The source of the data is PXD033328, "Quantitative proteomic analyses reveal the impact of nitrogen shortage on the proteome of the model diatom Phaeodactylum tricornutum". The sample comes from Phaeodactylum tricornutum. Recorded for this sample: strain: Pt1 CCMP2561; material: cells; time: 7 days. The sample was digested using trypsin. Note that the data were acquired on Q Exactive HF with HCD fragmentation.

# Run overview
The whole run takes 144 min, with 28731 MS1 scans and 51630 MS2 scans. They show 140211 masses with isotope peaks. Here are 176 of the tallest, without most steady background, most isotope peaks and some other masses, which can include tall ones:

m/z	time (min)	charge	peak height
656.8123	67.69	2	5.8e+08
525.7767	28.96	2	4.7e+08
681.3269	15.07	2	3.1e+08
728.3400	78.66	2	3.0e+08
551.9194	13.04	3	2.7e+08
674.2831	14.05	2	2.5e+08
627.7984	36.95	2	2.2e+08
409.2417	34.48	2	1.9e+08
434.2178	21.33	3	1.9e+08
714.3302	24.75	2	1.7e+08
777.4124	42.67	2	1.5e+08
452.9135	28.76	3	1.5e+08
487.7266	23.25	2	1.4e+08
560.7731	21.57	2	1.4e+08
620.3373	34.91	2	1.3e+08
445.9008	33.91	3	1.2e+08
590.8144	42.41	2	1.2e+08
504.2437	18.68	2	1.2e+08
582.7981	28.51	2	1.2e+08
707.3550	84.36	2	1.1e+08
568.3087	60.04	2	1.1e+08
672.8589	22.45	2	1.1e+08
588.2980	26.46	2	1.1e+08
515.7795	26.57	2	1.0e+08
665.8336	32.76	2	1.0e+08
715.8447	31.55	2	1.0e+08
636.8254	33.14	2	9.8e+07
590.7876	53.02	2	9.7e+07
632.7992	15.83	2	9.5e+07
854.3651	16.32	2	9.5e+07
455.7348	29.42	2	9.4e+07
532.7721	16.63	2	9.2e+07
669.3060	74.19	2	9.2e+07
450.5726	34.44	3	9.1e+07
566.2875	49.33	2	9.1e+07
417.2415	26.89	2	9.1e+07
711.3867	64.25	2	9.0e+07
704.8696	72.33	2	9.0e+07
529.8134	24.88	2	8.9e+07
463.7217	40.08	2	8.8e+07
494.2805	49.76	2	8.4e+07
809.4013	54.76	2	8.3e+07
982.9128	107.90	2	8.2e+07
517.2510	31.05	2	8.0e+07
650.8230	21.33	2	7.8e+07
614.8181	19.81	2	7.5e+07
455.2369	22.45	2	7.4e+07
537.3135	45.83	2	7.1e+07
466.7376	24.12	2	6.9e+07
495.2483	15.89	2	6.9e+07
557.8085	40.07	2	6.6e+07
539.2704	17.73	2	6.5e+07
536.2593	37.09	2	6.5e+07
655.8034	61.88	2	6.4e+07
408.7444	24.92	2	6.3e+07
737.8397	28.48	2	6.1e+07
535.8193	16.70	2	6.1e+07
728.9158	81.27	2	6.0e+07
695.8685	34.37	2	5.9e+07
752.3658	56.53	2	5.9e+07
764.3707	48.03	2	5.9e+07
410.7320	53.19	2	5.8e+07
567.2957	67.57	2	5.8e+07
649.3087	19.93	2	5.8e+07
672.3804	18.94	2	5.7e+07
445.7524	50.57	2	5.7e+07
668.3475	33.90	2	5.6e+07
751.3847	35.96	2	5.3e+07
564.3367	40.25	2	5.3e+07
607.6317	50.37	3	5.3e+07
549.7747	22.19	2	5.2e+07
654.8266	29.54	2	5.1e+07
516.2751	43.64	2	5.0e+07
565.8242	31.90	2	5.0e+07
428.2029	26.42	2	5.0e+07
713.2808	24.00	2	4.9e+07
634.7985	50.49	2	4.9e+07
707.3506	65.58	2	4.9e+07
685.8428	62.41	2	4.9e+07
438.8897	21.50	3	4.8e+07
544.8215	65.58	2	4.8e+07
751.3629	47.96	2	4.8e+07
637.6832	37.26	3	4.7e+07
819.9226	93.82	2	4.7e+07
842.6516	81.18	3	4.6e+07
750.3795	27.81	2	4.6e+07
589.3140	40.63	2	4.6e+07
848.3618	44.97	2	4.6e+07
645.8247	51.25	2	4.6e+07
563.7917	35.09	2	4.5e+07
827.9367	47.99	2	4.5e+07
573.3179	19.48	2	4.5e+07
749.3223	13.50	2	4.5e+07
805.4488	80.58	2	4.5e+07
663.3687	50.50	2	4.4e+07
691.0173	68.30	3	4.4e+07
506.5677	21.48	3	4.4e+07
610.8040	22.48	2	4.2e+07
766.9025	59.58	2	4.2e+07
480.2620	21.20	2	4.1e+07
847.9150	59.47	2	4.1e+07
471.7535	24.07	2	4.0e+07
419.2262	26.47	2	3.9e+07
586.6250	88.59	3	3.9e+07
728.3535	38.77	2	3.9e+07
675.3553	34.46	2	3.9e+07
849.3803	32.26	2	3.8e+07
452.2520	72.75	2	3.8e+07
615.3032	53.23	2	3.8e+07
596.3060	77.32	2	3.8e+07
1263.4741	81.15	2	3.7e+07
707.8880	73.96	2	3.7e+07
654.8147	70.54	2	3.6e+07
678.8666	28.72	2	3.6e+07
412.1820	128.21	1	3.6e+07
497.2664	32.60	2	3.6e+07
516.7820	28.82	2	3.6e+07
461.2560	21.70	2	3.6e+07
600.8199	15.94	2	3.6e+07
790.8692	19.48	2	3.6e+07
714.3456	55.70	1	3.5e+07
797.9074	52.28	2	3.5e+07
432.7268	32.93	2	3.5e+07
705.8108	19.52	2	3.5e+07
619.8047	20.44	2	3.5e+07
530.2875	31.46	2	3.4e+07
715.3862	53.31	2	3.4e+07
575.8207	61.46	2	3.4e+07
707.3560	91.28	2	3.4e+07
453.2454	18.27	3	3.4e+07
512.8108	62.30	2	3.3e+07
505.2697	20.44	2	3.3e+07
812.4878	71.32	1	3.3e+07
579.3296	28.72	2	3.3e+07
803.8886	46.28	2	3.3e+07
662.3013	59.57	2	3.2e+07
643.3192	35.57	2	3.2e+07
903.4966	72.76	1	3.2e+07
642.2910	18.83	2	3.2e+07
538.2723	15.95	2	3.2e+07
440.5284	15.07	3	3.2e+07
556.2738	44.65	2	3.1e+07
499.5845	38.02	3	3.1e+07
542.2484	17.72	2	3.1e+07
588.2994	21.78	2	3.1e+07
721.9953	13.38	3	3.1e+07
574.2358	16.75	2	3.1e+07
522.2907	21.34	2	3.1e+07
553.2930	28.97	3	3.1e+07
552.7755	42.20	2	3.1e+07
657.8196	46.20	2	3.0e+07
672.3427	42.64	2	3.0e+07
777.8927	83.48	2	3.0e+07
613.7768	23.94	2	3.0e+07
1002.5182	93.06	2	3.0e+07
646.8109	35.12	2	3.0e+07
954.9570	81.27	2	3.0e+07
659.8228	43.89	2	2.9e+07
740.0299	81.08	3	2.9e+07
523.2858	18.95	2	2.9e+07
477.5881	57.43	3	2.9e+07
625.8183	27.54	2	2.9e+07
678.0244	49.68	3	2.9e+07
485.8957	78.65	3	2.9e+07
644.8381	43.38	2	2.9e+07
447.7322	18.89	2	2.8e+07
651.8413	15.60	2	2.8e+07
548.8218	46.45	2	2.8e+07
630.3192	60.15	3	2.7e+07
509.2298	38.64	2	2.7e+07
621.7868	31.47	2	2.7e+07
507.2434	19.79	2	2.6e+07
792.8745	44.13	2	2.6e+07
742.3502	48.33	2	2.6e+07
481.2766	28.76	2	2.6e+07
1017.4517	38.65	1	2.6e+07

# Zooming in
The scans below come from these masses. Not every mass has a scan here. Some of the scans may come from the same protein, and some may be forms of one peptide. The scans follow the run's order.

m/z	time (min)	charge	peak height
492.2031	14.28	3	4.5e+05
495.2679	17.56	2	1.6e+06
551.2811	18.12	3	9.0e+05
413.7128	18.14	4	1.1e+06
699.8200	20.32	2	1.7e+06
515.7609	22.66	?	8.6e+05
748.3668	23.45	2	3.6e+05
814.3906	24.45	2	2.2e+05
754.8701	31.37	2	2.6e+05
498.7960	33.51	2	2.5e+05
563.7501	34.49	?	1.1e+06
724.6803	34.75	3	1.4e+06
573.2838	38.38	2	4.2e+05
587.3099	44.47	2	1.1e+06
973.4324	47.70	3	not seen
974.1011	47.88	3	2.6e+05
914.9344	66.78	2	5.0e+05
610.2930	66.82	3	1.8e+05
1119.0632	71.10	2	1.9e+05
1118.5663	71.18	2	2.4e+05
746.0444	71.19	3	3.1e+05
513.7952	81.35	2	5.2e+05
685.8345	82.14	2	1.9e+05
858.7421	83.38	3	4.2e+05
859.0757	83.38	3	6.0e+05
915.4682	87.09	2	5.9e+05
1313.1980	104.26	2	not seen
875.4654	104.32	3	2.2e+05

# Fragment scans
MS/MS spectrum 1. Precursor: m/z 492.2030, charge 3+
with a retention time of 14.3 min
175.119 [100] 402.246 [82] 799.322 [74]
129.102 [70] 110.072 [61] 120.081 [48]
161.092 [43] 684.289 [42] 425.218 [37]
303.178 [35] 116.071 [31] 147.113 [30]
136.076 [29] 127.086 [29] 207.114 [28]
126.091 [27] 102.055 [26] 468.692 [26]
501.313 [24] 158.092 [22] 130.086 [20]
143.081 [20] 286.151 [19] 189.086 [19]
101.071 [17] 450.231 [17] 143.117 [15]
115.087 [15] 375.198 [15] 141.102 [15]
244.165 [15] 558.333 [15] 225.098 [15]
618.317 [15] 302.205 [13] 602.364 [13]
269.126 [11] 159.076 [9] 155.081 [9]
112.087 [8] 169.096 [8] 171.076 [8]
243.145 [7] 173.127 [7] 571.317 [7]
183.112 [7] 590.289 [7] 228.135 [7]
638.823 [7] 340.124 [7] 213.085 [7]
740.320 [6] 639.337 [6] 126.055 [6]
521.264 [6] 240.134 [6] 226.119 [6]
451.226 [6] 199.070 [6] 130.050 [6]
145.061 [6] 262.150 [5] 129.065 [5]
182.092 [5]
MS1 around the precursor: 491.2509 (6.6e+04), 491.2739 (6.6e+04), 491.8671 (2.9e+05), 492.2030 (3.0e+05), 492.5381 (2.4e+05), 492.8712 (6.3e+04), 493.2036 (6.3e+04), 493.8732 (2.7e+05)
Peak labels:
  110.07 immonium H
  112.09 immonium R-NH3
  120.08 immonium F
  136.08 immonium Y
  158.09 y1-NH3
  161.09 a2
  171.08 b2-H2O
  175.12 y1
  189.09 b2
  262.15 y2
  340.12 internal-DSH
  425.22 y3
  468.69 y8^2
  684.29 y6
  799.32 y7
Call: TSFDSHDSGDYSR selected as M+1
Match probability: 99%
Other candidates: none in contention
Source protein: Uncharacterized protein (PHATRDRAFT_50435, B7GE42)

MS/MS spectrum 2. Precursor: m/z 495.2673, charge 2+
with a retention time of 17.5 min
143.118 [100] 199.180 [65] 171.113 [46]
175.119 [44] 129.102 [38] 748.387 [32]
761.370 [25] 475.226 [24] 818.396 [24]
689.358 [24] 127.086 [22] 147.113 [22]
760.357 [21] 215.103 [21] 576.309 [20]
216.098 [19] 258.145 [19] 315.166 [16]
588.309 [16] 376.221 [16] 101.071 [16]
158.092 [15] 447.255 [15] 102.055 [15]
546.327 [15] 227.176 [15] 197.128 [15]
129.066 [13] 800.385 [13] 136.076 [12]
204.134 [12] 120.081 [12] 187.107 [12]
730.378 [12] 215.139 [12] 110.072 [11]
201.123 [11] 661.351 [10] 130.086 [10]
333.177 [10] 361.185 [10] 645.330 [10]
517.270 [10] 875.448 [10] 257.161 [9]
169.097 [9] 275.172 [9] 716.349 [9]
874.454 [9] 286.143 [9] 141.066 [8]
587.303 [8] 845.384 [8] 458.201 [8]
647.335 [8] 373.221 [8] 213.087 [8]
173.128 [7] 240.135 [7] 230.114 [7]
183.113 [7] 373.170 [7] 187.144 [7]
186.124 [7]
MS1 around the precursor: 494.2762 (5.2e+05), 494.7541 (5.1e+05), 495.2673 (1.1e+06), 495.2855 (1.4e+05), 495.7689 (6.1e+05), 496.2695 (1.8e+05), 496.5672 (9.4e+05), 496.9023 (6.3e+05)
Peak labels:
  101.07 a2
  129.07 b2
  129.10 y1-H2O
  130.09 y1-NH3
  147.11 y1
  257.16 y2-H2O
  258.15 y2-NH3
  275.17 y2
  376.22 y3
  447.26 y4
  546.33 y5
  661.35 y6
  730.38 y7-H2O
  748.39 y7
Call: AGLSDVATQK
Match probability: 99%
Other candidates: none in contention
Source protein: Delta-1-pyrroline-5-carboxylate synthase (P5CS, B7GBH2)

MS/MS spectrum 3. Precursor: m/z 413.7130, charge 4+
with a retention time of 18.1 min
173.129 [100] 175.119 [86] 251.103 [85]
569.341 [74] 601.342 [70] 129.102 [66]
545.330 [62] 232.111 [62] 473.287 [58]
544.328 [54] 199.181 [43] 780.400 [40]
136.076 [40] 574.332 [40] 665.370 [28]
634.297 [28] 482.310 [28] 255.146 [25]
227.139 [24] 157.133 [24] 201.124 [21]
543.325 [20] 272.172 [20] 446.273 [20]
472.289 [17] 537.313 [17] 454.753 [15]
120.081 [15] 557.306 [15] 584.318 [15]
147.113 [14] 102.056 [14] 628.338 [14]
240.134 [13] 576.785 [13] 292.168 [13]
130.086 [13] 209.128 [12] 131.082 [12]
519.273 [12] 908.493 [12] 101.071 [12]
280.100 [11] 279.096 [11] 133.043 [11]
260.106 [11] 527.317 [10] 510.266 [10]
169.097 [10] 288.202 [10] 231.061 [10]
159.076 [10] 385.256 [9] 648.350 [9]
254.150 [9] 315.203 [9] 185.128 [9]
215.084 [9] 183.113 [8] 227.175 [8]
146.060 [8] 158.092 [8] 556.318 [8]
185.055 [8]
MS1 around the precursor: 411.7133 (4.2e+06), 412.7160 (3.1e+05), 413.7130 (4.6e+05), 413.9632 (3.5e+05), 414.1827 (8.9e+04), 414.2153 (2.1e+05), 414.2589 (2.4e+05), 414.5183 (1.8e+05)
Peak labels:
  101.07 immonium Q
  102.06 immonium E
  120.08 immonium F
  157.13 a2
  158.09 y1-NH3
  175.12 y1
  185.13 b2
  254.15 b3-H2O
  454.75 y7^2
  510.27 y8-H2O^2
  519.27 y8^2
  537.31 y4
  576.79 y9^2
  634.30 y10^2
  648.35 y5-NH3
  665.37 y5
  780.40 y6
  908.49 y7
Call: IASLDDEKDQSFKR
Match probability: 99%
Other candidates: none in contention
Source protein: Uncharacterized protein (PHATRDRAFT_48972, B7G927)

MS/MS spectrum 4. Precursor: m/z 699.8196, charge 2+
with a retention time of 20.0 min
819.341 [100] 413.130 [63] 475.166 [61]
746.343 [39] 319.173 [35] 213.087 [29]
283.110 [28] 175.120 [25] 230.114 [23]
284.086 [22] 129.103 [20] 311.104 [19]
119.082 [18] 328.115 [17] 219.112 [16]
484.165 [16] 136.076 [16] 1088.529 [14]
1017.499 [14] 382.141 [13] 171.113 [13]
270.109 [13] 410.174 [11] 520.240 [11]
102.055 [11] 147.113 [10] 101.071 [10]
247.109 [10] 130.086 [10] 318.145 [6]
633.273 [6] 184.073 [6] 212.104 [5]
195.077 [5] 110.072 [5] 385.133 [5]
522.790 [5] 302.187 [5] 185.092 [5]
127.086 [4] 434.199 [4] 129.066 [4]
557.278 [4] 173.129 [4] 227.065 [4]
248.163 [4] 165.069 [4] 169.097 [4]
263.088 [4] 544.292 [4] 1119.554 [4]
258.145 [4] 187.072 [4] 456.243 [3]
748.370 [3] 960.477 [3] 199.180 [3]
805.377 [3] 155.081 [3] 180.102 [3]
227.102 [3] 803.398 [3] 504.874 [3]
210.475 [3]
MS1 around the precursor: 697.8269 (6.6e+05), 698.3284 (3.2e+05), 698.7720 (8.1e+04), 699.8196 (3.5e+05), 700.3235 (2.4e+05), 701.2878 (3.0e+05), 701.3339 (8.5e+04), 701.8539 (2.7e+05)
Peak labels:
  136.08 immonium Y
  175.12 y1
  212.10 internal-AGT-H2O
  230.11 internal-AGT
  247.11 b2-CH4SO
  283.11 a2
  311.10 b2
  318.15 b3-CH4SO
  319.17 y3
  382.14 b3
  434.20 y4
  746.34 y7
  960.48 y9
  1017.50 y10
  1088.53 y11
Call: M[Oxidation]YAGTLPTNN[Deamidated]GSR
Match probability: 99%
Other candidates: none in contention
Source protein: Carboxypeptidase (PTTT1_LOCUS10704, A0A8J9SH65)

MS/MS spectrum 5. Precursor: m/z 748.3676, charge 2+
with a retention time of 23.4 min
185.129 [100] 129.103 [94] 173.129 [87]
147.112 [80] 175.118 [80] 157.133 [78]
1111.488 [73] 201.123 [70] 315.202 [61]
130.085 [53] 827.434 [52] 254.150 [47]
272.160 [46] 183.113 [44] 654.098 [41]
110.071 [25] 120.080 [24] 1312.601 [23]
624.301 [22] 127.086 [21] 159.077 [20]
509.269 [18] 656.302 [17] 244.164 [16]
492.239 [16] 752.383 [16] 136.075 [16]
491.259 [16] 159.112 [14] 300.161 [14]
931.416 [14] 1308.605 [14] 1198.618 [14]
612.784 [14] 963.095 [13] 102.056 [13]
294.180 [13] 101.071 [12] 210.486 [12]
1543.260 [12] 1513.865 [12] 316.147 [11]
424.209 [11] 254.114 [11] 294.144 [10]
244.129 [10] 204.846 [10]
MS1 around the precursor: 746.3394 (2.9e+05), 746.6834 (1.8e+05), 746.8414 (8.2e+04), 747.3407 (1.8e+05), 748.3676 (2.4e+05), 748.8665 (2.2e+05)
Relative to scan 3, this peptide measures about 156.10 Da lighter. Recurring here: that scan's b2. Shifted by that mass: that scan's y5 to 509.27 (y4 here), y6 to 624.30 (y5 here), y7 to 752.38 (y6 here).
Peak labels:
  101.07 immonium Q
  102.06 immonium E
  120.08 immonium F
  129.10 y1-H2O
  130.09 y1-NH3
  147.11 y1
  157.13 a2
  159.08 internal-AS
  173.13 internal-SL-CO
  183.11 internal-SL-H2O
  185.13 b2
  201.12 internal-SL
  244.13 internal-KD
  244.16 a3
  254.15 b3-H2O
  272.16 b3
  294.18 y2
  316.15 internal-SLD
  491.26 y4-H2O
  492.24 y4-NH3
  509.27 y4
  612.78 y10^2
  624.30 y5
  656.30 y11^2
  752.38 y6
  1111.49 y9
Call: IASLDDEKDQSFK
Match probability: 99%
Other candidates: none in contention
Source protein: Uncharacterized protein (PHATRDRAFT_48972, B7G927)

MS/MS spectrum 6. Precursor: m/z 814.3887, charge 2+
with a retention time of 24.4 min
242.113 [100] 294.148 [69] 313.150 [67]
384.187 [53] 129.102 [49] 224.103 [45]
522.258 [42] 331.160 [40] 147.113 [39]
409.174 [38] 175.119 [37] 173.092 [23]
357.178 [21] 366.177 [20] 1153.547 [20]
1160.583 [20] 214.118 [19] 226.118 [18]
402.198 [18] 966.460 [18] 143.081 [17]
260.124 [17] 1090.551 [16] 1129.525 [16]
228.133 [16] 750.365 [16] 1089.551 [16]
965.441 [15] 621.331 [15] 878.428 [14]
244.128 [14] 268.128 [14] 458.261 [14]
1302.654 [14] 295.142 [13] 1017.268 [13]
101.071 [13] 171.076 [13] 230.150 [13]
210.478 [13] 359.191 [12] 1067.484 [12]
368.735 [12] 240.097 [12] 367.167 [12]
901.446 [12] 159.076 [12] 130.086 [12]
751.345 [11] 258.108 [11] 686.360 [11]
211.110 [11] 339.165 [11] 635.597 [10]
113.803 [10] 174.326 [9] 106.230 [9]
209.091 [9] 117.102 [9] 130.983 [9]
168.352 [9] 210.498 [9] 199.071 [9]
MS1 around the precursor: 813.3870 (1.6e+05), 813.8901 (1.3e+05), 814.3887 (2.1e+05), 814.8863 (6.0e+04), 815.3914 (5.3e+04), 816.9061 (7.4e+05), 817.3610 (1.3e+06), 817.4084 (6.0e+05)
Peak labels:
  129.10 y1-H2O
  130.09 y1-NH3
  143.08 internal-AA
  147.11 y1
  159.08 b2
  173.09 internal-TA
  214.12 internal-AAA
  226.12 internal-TAA-H2O
  230.15 y2-CH4SO
  240.10 internal-GAE-H2O
  242.11 b3-H2O
  244.13 internal-TAA
  258.11 internal-GAE
  260.12 b3
  294.15 y2
  313.15 b4-H2O
  331.16 b4
  357.18 internal-GAEV
  384.19 b5-H2O
  402.20 b5
  409.17 y3
  458.26 y4-CH4SO
  522.26 y4
  621.33 y5
  750.37 y6
  878.43 y8
  1153.55 y11
  1160.58 y12-CH4SO
  1302.65 y14-CH4SO
Call: ASTAAASTSGAEVLDM[Oxidation]K selected as M+2
Match probability: 99%
Other candidates: none in contention
Source protein: Uncharacterized protein (PHATRDRAFT_31811, B7FPE7)

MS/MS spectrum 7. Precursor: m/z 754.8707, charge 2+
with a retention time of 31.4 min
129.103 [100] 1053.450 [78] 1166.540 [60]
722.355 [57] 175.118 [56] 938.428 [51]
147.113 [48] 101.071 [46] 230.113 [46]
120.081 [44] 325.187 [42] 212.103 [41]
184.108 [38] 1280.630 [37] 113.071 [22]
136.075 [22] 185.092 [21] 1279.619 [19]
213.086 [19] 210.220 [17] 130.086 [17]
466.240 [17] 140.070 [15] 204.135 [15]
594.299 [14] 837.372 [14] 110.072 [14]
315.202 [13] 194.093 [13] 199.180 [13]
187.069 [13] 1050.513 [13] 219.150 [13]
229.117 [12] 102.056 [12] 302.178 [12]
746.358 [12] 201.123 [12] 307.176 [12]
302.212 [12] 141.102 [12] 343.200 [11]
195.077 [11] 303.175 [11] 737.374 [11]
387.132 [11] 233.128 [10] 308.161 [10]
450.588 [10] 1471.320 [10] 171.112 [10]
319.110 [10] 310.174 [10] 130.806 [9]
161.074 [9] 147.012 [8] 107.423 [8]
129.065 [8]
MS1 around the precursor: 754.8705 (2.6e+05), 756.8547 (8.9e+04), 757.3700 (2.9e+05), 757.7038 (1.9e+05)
Peak labels:
  101.07 a1
  136.08 immonium Y
  175.12 y1
  201.12 internal-LD-CO
  212.10 b2-H2O
  213.09 b2-NH3
  229.12 internal-LD
  230.11 b2
  303.18 y2
  315.20 a3
  325.19 b3-H2O
  343.20 b3
  466.24 y3
  594.30 y4
  722.36 y5
  746.36 precursor-NH3^2
  837.37 y6
  938.43 y7
  1053.45 y8
  1166.54 y9
  1279.62 y10
Call: QTLLDTDQQYQR
Match probability: 99%
Other candidates: none in contention
Source protein: Choline/carnitine acyltransferase domain-containing protein (PTTT1_LOCUS22284, A0A8J9S8V7)

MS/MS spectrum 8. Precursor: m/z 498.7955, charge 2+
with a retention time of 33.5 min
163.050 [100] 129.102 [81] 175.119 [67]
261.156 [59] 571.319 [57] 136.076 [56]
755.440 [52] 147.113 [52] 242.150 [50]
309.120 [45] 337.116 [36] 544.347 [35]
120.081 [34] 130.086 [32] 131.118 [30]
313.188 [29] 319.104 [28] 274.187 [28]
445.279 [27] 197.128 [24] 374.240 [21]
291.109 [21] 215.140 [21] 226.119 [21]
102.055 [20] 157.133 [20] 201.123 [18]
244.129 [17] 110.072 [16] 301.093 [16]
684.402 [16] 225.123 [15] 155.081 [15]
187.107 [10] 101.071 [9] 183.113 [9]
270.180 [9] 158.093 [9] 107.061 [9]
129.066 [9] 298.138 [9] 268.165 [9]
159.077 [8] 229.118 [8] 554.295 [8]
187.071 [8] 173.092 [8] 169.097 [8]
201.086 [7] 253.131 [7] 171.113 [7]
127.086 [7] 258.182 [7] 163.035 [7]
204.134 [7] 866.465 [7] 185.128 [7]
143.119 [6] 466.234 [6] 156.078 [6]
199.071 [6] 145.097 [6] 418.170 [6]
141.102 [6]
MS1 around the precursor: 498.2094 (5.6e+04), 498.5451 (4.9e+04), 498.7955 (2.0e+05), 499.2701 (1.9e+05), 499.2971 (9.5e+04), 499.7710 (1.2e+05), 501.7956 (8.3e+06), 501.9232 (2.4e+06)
Peak labels:
  101.07 immonium Q
  102.06 immonium E
  158.09 y1-NH3
  175.12 y1
  225.12 b2-NH3
  242.15 b2
  274.19 y2
  298.14 internal-PAE
  313.19 b3
  554.30 y5-NH3
  571.32 y5
  684.40 y6
  755.44 y7
  866.47 y8-NH3
Call: LQALPAEVR
Match probability: 99%
Other candidates: none in contention
Source protein: Delta-1-pyrroline-5-carboxylate synthase (P5CS, B7GBH2)

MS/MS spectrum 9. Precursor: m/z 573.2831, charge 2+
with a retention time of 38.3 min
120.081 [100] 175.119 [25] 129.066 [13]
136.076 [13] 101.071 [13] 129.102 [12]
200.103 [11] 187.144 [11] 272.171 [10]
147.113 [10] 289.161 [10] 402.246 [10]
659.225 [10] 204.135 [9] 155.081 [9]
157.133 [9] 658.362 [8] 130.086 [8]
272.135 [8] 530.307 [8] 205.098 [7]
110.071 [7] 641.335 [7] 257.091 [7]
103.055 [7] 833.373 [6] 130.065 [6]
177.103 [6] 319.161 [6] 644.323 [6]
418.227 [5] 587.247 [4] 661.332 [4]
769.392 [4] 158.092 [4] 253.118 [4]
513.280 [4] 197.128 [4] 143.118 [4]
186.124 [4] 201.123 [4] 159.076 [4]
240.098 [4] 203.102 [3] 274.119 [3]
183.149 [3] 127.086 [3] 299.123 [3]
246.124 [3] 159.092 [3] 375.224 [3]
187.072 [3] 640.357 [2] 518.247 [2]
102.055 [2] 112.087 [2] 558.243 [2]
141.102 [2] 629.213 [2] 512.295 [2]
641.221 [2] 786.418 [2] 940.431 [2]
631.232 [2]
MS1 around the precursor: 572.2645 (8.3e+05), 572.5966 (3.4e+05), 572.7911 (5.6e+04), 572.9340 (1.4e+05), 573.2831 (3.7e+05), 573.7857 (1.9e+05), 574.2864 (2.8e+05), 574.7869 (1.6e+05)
Peak labels:
  101.07 a2
  129.07 b2
  129.10 y1-H2O
  130.09 y1-NH3
  147.11 y1
  159.09 immonium W
  186.12 y2-H2O
  200.10 b3
  204.14 y2
  319.16 y3
  418.23 y4
  661.33 y6
  833.37 y8
Call: GAALGN[Deamidated]GWVDGK
Match probability: 98%
Other candidates: none in contention
Source protein: Carboxypeptidase (PTTT1_LOCUS10704, A0A8J9SH65)

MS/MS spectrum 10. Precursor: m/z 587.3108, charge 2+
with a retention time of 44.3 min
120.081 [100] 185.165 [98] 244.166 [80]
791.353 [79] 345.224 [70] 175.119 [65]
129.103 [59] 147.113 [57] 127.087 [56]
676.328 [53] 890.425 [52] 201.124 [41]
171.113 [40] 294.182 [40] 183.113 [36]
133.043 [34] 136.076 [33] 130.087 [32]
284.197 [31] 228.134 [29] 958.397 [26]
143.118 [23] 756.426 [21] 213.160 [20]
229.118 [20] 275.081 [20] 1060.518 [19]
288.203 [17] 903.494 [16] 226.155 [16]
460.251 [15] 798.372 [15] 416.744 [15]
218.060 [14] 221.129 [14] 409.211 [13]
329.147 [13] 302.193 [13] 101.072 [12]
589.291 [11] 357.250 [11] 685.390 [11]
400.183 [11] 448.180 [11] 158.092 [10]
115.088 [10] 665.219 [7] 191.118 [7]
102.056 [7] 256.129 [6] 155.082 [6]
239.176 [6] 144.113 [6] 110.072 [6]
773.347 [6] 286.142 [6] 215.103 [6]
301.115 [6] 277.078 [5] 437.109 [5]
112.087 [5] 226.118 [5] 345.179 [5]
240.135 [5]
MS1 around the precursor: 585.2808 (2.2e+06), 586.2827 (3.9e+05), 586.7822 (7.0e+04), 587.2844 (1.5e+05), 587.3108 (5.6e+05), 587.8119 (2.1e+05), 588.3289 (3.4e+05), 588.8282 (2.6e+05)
Peak labels:
  102.06 immonium E
  112.09 immonium R-NH3
  143.12 a2
  158.09 y1-NH3
  171.11 b2
  175.12 y1
  284.20 b3
  286.14 y5-H2O^2
  288.20 y2
  345.22 y3
  460.25 y4
  589.29 y5
  676.33 y6
  773.35 y7-H2O
  791.35 y7
  890.43 y8
  1060.52 y10
Call: LGLVDSEDGIR
Match probability: 99%
Other candidates: none in contention
Source protein: Uncharacterized protein (PHATRDRAFT_48972, B7G927)

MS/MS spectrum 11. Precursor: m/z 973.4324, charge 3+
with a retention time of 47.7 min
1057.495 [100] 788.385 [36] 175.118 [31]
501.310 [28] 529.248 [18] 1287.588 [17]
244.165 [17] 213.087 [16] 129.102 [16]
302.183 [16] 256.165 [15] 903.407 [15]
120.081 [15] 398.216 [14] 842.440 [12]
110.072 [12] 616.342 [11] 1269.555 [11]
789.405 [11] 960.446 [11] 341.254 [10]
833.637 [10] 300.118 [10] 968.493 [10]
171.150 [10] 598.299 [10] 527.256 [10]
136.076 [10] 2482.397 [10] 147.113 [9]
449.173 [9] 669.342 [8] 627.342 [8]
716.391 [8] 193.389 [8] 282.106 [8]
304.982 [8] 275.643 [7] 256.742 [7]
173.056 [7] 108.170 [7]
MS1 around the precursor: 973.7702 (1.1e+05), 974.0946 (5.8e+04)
Peak labels:
  110.07 immonium H
  120.08 immonium F
  173.06 internal-DG
  175.12 y1
  213.09 internal-PD
  282.11 internal-SPD-H2O
  300.12 internal-SPD
  398.22 b3
  501.31 y4
  527.26 b4
  529.25 y10^2
  598.30 b5
  616.34 y5
  669.34 b6
  788.39 y7
  903.41 y8
  960.45 y9
  1057.50 y10
  1269.56 b13-H2O
Call: FIHEAAGTSDGNSPDSFQPGDGDDLVNR
Match probability: 90%
Other candidates: none in contention
Source protein: UDP-N-acetylglucosamine--peptide N-acetylglucosaminyltransferase (PHATR_44040, B5Y558)

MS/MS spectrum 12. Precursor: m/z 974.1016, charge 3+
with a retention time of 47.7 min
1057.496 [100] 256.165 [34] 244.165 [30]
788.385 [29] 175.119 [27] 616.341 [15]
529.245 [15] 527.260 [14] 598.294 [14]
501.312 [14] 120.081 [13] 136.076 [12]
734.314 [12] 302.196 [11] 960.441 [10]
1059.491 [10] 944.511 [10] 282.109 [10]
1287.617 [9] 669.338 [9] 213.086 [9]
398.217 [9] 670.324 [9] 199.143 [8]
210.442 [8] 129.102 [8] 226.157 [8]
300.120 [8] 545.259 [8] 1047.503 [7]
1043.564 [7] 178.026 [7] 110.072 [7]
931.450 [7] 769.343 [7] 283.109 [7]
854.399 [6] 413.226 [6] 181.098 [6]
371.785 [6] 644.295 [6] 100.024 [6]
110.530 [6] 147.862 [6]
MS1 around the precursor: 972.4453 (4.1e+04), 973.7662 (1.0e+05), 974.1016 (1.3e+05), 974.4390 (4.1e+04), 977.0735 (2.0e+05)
Peak labels:
  110.07 immonium H
  120.08 immonium F
  175.12 y1
  213.09 internal-PD
  282.11 internal-SPD-H2O
  300.12 internal-SPD
  398.22 b3
  501.31 y4
  527.26 b4
  529.25 y10^2
  598.29 b5
  616.34 y5
  644.30 b13^2
  669.34 b6
  788.39 y7
  960.44 y9
  1057.50 y10
Call: FIHEAAGTSDGNSPDSFQPGDGDDLVNR selected as M+2
Match probability: 85%
Other candidates: something unlisted, probability 15%
Source protein: UDP-N-acetylglucosamine--peptide N-acetylglucosaminyltransferase (PHATR_44040, B5Y558)

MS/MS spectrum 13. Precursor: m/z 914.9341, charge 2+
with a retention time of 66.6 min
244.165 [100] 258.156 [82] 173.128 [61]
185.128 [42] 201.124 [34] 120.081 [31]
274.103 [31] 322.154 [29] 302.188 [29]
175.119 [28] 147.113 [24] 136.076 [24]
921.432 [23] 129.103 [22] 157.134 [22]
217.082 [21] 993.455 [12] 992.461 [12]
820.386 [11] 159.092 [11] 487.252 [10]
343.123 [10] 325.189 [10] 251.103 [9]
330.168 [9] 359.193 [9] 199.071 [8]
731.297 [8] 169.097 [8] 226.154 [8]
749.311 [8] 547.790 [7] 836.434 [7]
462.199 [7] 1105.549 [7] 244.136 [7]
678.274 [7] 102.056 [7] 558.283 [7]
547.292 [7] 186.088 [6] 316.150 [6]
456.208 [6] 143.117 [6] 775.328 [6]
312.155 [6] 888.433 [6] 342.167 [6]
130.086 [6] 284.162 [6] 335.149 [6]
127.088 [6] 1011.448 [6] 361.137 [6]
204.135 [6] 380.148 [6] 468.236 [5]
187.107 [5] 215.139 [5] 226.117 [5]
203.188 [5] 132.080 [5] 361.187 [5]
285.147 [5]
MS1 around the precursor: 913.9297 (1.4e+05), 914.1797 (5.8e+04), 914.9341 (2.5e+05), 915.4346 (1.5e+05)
Peak labels:
  102.06 immonium E
  120.08 immonium F
  129.10 y1-H2O
  130.09 y1-NH3
  136.08 immonium Y
  147.11 y1
  173.13 a2
  201.12 b2
  226.15 y2-H2O
  244.17 y2
  274.10 internal-SGE
  342.17 y3-NH3
  359.19 y3
  361.14 internal-SGES
  380.15 internal-ESY
  456.21 b5-H2O
  487.25 y5
  558.28 y6
  820.39 y8
  921.43 y9
  992.46 y10
  1105.55 y11
Call: SLSGESYLATDFAGADPK
Match probability: 99%
Other candidates: none in contention
Source protein: Delta-1-pyrroline-5-carboxylate synthase (P5CS, B7GBH2)

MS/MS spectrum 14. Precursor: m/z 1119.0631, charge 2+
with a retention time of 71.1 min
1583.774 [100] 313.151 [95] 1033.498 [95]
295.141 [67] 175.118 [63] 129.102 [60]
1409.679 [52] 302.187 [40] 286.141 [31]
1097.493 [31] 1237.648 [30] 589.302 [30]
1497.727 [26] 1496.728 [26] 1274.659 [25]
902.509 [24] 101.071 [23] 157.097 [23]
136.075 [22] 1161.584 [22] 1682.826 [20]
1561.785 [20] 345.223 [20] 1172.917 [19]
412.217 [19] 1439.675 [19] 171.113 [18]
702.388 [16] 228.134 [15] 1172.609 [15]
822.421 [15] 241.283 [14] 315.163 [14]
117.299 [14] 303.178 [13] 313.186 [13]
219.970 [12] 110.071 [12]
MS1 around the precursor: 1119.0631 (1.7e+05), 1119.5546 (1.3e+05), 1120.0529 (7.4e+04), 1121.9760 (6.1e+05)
Peak labels:
  101.07 immonium Q
  171.11 b2
  175.12 y1
  228.13 internal-QV
  295.14 internal-PSQ-H2O
  303.18 y2
  313.15 internal-PSQ
  315.16 internal-SQV
  412.22 internal-PSQV
  589.30 y5
  702.39 y6
  902.51 y8
  1033.50 y20^2
  1237.65 y11
  1409.68 y13
  1496.73 y14
  1497.73 y14+i
  1583.77 y15
  1682.83 y16
Call: GLAPSQVSSGDTSFSLLSAQQR selected as M+1
Match probability: 98%
Other candidates: none in contention
Source protein: Uncharacterized protein (PHATRDRAFT_48972, B7G927)

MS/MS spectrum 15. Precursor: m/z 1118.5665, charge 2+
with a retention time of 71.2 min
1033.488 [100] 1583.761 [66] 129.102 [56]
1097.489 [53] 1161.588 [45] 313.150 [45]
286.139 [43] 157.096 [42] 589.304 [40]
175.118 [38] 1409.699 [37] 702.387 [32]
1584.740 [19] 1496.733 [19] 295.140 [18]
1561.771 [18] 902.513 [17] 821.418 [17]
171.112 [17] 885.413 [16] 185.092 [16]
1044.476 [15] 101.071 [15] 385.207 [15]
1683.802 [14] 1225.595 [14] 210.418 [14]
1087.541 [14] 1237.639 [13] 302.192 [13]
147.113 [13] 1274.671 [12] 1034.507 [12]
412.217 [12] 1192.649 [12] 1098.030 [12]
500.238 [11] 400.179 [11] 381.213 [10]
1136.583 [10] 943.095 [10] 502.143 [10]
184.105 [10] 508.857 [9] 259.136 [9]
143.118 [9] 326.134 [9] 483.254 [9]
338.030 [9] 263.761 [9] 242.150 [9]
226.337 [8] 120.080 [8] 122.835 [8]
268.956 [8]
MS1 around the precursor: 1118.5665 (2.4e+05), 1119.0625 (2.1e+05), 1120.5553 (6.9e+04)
Peak labels:
  101.07 immonium Q
  120.08 immonium F
  143.12 a2
  171.11 b2
  175.12 y1
  242.15 b3
  295.14 internal-PSQ-H2O
  313.15 internal-PSQ
  412.22 internal-PSQV
  589.30 y5
  702.39 y6
  1237.64 y11
  1409.70 y13
  1496.73 y14
  1583.76 y15
Call: GLAPSQVSSGDTSFSLLSAQQR
Match probability: 99%
Other candidates: none in contention
Source protein: Uncharacterized protein (PHATRDRAFT_48972, B7G927)

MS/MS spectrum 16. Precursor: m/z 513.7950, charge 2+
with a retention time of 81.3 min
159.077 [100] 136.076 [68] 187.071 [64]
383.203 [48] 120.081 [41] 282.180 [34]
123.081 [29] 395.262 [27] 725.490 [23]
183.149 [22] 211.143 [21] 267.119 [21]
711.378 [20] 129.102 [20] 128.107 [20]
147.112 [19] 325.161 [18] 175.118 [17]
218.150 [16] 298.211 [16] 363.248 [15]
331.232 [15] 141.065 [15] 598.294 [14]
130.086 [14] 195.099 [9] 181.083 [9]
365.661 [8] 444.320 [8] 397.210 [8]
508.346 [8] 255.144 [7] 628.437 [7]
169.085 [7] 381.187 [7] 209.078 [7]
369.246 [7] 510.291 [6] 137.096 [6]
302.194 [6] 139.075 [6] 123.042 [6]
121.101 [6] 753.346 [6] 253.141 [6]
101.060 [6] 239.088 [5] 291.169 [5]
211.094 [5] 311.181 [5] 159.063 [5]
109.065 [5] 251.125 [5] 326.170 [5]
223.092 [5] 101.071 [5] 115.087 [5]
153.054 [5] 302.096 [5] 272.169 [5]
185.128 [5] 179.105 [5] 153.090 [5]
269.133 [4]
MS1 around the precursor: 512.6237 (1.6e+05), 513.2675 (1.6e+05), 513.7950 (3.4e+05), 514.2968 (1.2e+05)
Peak labels:
  129.10 y1-H2O
  130.09 y1-NH3
  147.11 y1
  159.08 a2
  187.07 b2
  218.15 y2
  282.18 internal-PLA
  298.21 internal-LAL
  302.10 b3
  326.17 internal-DPL
  331.23 y3
  363.25 y7^2
  369.25 internal-ALLA
  395.26 internal-PLAL
  397.21 internal-ADPL
  444.32 y4
  508.35 internal-PLALL
  628.44 y6
  725.49 y7
Call: DADPLALLAK
Match probability: 99%
Other candidates: none in contention
Source protein: Uncharacterized protein (PHATRDRAFT_50435, B7GE42)

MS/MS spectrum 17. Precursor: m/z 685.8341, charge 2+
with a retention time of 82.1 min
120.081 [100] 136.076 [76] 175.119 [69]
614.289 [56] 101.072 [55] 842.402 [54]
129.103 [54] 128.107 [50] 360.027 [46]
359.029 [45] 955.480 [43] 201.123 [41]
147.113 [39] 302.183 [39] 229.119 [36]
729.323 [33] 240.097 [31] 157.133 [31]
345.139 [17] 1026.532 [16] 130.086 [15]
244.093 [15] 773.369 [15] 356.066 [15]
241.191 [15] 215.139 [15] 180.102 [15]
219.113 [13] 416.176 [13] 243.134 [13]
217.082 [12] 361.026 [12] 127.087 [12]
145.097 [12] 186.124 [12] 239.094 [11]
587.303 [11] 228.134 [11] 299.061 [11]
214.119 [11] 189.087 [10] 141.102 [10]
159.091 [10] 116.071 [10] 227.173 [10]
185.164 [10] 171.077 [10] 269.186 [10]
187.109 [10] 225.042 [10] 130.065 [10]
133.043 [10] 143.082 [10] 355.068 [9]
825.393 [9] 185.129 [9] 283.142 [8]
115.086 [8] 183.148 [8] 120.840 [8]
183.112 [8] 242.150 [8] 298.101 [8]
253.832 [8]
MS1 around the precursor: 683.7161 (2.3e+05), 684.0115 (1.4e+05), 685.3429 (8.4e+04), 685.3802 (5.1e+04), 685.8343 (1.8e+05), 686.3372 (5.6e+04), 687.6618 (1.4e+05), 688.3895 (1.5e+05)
Peak labels:
  101.07 immonium Q
  120.08 immonium F
  136.08 immonium Y
  175.12 y1
  189.09 a2
  217.08 b2
  345.14 b3
  416.18 b4
  614.29 y4
  729.32 y5
  825.39 y6-NH3
  842.40 y6
  955.48 y7
  1026.53 y8
Call: TDQALLDYFER
Match probability: 99%
Other candidates: none in contention
Source protein: CSC1/OSCA1-like N-terminal transmembrane domain-containing protein (PTTT1_LOCUS23289, A0A8J9SW76)

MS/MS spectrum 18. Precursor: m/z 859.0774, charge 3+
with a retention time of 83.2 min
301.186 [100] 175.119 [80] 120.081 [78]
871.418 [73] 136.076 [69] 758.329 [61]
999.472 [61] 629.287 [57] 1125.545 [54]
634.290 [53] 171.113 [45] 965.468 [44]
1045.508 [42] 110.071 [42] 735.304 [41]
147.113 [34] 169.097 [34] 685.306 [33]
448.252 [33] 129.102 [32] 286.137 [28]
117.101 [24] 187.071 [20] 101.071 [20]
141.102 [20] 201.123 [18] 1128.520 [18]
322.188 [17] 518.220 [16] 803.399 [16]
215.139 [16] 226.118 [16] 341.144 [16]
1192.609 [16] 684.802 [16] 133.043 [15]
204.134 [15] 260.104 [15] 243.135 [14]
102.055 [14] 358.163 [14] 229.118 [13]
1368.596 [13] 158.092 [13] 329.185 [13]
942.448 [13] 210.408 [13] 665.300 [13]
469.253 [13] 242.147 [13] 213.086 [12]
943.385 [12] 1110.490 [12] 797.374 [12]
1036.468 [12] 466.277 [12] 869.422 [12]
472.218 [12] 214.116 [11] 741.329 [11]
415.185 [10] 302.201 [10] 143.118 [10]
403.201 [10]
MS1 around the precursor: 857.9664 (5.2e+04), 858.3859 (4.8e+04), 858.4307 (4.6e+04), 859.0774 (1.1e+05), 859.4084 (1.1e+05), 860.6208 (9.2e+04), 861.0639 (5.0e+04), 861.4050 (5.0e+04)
Peak labels:
  101.07 immonium Q
  102.06 immonium E
  110.07 immonium H
  120.08 immonium F
  129.10 y1-H2O
  136.08 immonium Y
  147.11 y1
  171.11 a2
  204.13 y2
  301.19 y3
  341.14 internal-PQD
  448.25 y4
  518.22 internal-PAYAD
  684.80 b12^2
  685.31 b12^2+i
  797.37 y7
  965.47 y9
  1128.52 b20-H2O^2
  1368.60 b12
Call: TPQDFEVHGLEDIQPAYADFPGK selected as M+1
Match probability: 90%
Other candidates: none in contention
Source protein: Carboxypeptidase (PTTT1_LOCUS10704, A0A8J9SH65)

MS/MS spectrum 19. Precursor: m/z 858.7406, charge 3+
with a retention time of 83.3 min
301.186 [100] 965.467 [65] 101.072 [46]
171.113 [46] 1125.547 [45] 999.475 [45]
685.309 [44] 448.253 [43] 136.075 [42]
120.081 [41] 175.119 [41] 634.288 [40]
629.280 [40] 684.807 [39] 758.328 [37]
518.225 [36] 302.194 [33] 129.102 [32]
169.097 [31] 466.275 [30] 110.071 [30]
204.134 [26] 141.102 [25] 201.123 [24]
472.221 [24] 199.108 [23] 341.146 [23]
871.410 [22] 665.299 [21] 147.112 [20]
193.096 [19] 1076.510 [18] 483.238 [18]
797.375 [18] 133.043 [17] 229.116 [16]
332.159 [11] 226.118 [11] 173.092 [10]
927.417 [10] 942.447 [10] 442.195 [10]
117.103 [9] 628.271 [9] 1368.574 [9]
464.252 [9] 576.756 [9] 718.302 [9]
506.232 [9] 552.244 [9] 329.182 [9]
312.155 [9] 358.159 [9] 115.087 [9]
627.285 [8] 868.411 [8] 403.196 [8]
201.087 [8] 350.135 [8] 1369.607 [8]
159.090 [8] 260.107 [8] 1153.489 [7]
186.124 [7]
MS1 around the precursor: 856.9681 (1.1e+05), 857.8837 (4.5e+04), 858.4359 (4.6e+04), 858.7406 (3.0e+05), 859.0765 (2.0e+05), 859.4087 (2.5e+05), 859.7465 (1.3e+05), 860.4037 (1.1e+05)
Peak labels:
  101.07 immonium Q
  110.07 immonium H
  120.08 immonium F
  129.10 y1-H2O
  136.08 immonium Y
  147.11 y1
  171.11 a2
  186.12 y2-H2O
  199.11 b2
  204.13 y2
  301.19 y3
  332.16 internal-PAY
  341.15 internal-PQD
  350.14 internal-YAD
  358.16 internal-LED
  403.20 internal-PAYA
  442.20 b4
  448.25 y4
  483.24 y9^2
  506.23 b9^2
  518.23 internal-PAYAD
  627.29 b11^2
  684.81 b12^2
  685.31 b12^2+i
  718.30 b6
  797.38 y7
  868.41 y8
  965.47 y9
  1076.51 y10-NH3
Call: TPQDFEVHGLEDIQPAYADFPGK
Match probability: 99%
Other candidates: none in contention
Source protein: Carboxypeptidase (PTTT1_LOCUS10704, A0A8J9SH65)

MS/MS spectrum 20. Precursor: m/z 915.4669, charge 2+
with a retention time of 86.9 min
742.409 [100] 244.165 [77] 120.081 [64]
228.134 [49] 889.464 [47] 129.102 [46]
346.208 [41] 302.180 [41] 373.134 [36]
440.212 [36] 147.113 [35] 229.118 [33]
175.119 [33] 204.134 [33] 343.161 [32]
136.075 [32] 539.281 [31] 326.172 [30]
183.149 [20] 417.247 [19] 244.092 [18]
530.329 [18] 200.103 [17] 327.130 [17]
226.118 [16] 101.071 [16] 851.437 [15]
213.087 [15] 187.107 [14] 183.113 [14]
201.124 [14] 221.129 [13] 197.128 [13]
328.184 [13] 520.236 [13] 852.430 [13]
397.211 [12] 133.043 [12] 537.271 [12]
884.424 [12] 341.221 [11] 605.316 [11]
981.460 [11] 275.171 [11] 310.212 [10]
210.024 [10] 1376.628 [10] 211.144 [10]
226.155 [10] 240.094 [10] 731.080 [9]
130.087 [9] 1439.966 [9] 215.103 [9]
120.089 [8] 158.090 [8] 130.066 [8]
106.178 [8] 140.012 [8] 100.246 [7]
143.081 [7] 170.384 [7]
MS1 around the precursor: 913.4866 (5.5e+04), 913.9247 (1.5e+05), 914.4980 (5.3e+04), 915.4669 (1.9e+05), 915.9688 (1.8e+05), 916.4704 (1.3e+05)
Peak labels:
  101.07 immonium Q
  120.08 immonium F
  129.10 y1-H2O
  130.09 y1-NH3
  147.11 y1
  187.11 y2-NH3
  200.10 internal-AAG
  201.12 a2
  204.13 y2
  229.12 b2
  275.17 y3
  326.17 internal-PDL
  328.18 b3
  343.16 internal-DVQ
  346.21 y4
  373.13 internal-QDE
  397.21 internal-PDLA
  417.25 y5
  530.33 y6
  539.28 internal-PDLAAA
  742.41 y8
Call: LDVQDEQLFPDLAAAGK
Match probability: 99%
Other candidates: none in contention
Source protein: Uncharacterized protein (PHATRDRAFT_31811, B7FPE7)

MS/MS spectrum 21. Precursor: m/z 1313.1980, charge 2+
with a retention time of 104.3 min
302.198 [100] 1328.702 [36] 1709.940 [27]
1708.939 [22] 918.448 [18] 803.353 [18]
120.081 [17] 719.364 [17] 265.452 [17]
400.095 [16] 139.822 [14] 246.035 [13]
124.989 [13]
Peak labels:
  719.36 y6
  803.35 b10
  918.45 y8
  1328.70 y12
  1708.94 y16
  1709.94 y16+i
Call: DTSGVTAGGGIPLGLPVTLAQQEDSLK selected as M+1
Match probability: 60%
Other candidates: something unlisted, probability 40%
Source protein: Uncharacterized protein (PHATRDRAFT_48972, B7G927), if the peptide is right

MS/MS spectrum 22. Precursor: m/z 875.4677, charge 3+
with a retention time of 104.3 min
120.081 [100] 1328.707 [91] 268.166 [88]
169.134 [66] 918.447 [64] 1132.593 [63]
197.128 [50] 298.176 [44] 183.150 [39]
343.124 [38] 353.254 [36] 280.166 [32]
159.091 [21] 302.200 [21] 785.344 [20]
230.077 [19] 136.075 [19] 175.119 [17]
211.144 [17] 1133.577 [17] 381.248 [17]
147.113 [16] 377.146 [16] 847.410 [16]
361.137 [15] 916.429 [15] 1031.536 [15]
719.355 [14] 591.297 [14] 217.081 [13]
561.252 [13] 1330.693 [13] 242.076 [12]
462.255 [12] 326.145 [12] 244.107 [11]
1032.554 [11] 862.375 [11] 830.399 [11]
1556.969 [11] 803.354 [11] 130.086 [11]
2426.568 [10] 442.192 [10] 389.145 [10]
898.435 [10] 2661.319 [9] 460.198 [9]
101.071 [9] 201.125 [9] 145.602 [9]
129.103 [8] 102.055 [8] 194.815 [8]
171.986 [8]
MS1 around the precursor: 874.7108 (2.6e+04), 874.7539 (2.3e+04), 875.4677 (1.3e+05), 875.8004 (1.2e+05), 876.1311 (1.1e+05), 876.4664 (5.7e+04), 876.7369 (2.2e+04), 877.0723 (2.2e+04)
Peak labels:
  101.07 immonium Q
  102.06 immonium E
  129.10 y1-H2O
  130.09 y1-NH3
  147.11 y1
  217.08 b2
  268.17 internal-GIP
  280.17 internal-PVT-H2O
  298.18 internal-PVT
  343.12 b4-H2O
  361.14 b4
  381.25 internal-GIPL
  442.19 b5-H2O
  460.20 b5
  462.26 y4
  561.25 b6
  591.30 y5
  719.36 y6
  785.34 b10-H2O
  803.35 b10
  830.40 y7-NH3
  847.41 y7
  898.44 b11-H2O
  916.43 b11
  918.45 y8
  1031.54 y9
  1032.55 y21^2
  1132.59 y10
  1328.71 y12
Call: DTSGVTAGGGIPLGLPVTLAQQEDSLK
Match probability: 99%
Other candidates: none in contention
Source protein: Uncharacterized protein (PHATRDRAFT_48972, B7G927)

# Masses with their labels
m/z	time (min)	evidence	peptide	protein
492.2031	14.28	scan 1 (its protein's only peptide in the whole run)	TSFDSHDSGDYSR selected as M+1	Uncharacterized protein (B7GE42) (rests on one peptide)
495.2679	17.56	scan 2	AGLSDVATQK	P5CS
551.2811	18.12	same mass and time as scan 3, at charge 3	IASLDDEKDQSFKR	Uncharacterized protein (B7G927)
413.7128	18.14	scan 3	IASLDDEKDQSFKR	Uncharacterized protein (B7G927)
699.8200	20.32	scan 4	M[Oxidation]YAGTLPTNN[Deamidated]GSR	Carboxypeptidase (A0A8J9SH65)
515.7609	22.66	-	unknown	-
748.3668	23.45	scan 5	IASLDDEKDQSFK	Uncharacterized protein (B7G927)
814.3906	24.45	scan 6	ASTAAASTSGAEVLDM[Oxidation]K selected as M+2	Uncharacterized protein (B7FPE7)
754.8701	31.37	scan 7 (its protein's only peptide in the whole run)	QTLLDTDQQYQR	Choline/carnitine acyltransferase domain-containing protein (A0A8J9S8V7) (rests on one peptide)
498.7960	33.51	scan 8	LQALPAEVR	P5CS
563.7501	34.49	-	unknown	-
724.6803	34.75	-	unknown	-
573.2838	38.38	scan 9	GAALGN[Deamidated]GWVDGK	Carboxypeptidase (A0A8J9SH65)
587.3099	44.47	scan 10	LGLVDSEDGIR	Uncharacterized protein (B7G927)
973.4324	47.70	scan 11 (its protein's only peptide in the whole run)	FIHEAAGTSDGNSPDSFQPGDGDDLVNR	UDP-N-acetylglucosamine--peptide N-acetylglucosaminyltransferase (B5Y558) (rests on one peptide)
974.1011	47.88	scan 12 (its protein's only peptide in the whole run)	FIHEAAGTSDGNSPDSFQPGDGDDLVNR selected as M+2	UDP-N-acetylglucosamine--peptide N-acetylglucosaminyltransferase (B5Y558) (rests on one peptide)
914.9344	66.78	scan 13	SLSGESYLATDFAGADPK	P5CS
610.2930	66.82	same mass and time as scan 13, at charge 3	SLSGESYLATDFAGADPK	P5CS
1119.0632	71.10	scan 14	GLAPSQVSSGDTSFSLLSAQQR selected as M+1	Uncharacterized protein (B7G927)
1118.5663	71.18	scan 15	GLAPSQVSSGDTSFSLLSAQQR	Uncharacterized protein (B7G927)
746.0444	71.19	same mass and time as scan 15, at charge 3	GLAPSQVSSGDTSFSLLSAQQR	Uncharacterized protein (B7G927)
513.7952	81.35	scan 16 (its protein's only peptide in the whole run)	DADPLALLAK	Uncharacterized protein (B7GE42) (rests on one peptide)
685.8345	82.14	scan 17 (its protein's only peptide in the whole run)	TDQALLDYFER	CSC1/OSCA1-like N-terminal transmembrane domain-containing protein (A0A8J9SW76) (rests on one peptide)
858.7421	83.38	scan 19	TPQDFEVHGLEDIQPAYADFPGK	Carboxypeptidase (A0A8J9SH65)
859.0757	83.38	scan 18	TPQDFEVHGLEDIQPAYADFPGK selected as M+1	Carboxypeptidase (A0A8J9SH65)
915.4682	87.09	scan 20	LDVQDEQLFPDLAAAGK	Uncharacterized protein (B7FPE7)
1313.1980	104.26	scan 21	DTSGVTAGGGIPLGLPVTLAQQEDSLK selected as M+1 (uncertain)	Uncharacterized protein (B7G927), if the peptide is right
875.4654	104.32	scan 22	DTSGVTAGGGIPLGLPVTLAQQEDSLK	Uncharacterized protein (B7G927)

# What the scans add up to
- Scans 1 and 16: 2 peptides of Uncharacterized protein (PHATRDRAFT_50435, B7GE42). These scans cover residues 134-143 and 265-277 of its 527 residues.
- Scans 2, 8 and 13: 3 peptides of Delta-1-pyrroline-5-carboxylate synthase (P5CS, B7GBH2). These scans cover residues 329-337, 608-617 and 721-738 of its 747 residues.
- Scans 3, 5, 10, 14, 15 and 22: 5 peptides of Uncharacterized protein (PHATRDRAFT_48972, B7G927). These scans cover residues 45-58, 119-140, 286-312 and 432-442 of its 456 residues. Scan 21 may belong here too.
- Scans 4, 9, 18 and 19: 3 peptides of Carboxypeptidase (PTTT1_LOCUS10704, A0A8J9SH65). These scans cover residues 5-40 and 203-214 of its 555 residues.
- Scans 6 and 20: 2 peptides of Uncharacterized protein (PHATRDRAFT_31811, B7FPE7). These scans cover residues 184-200 and 296-312 of its 404 residues.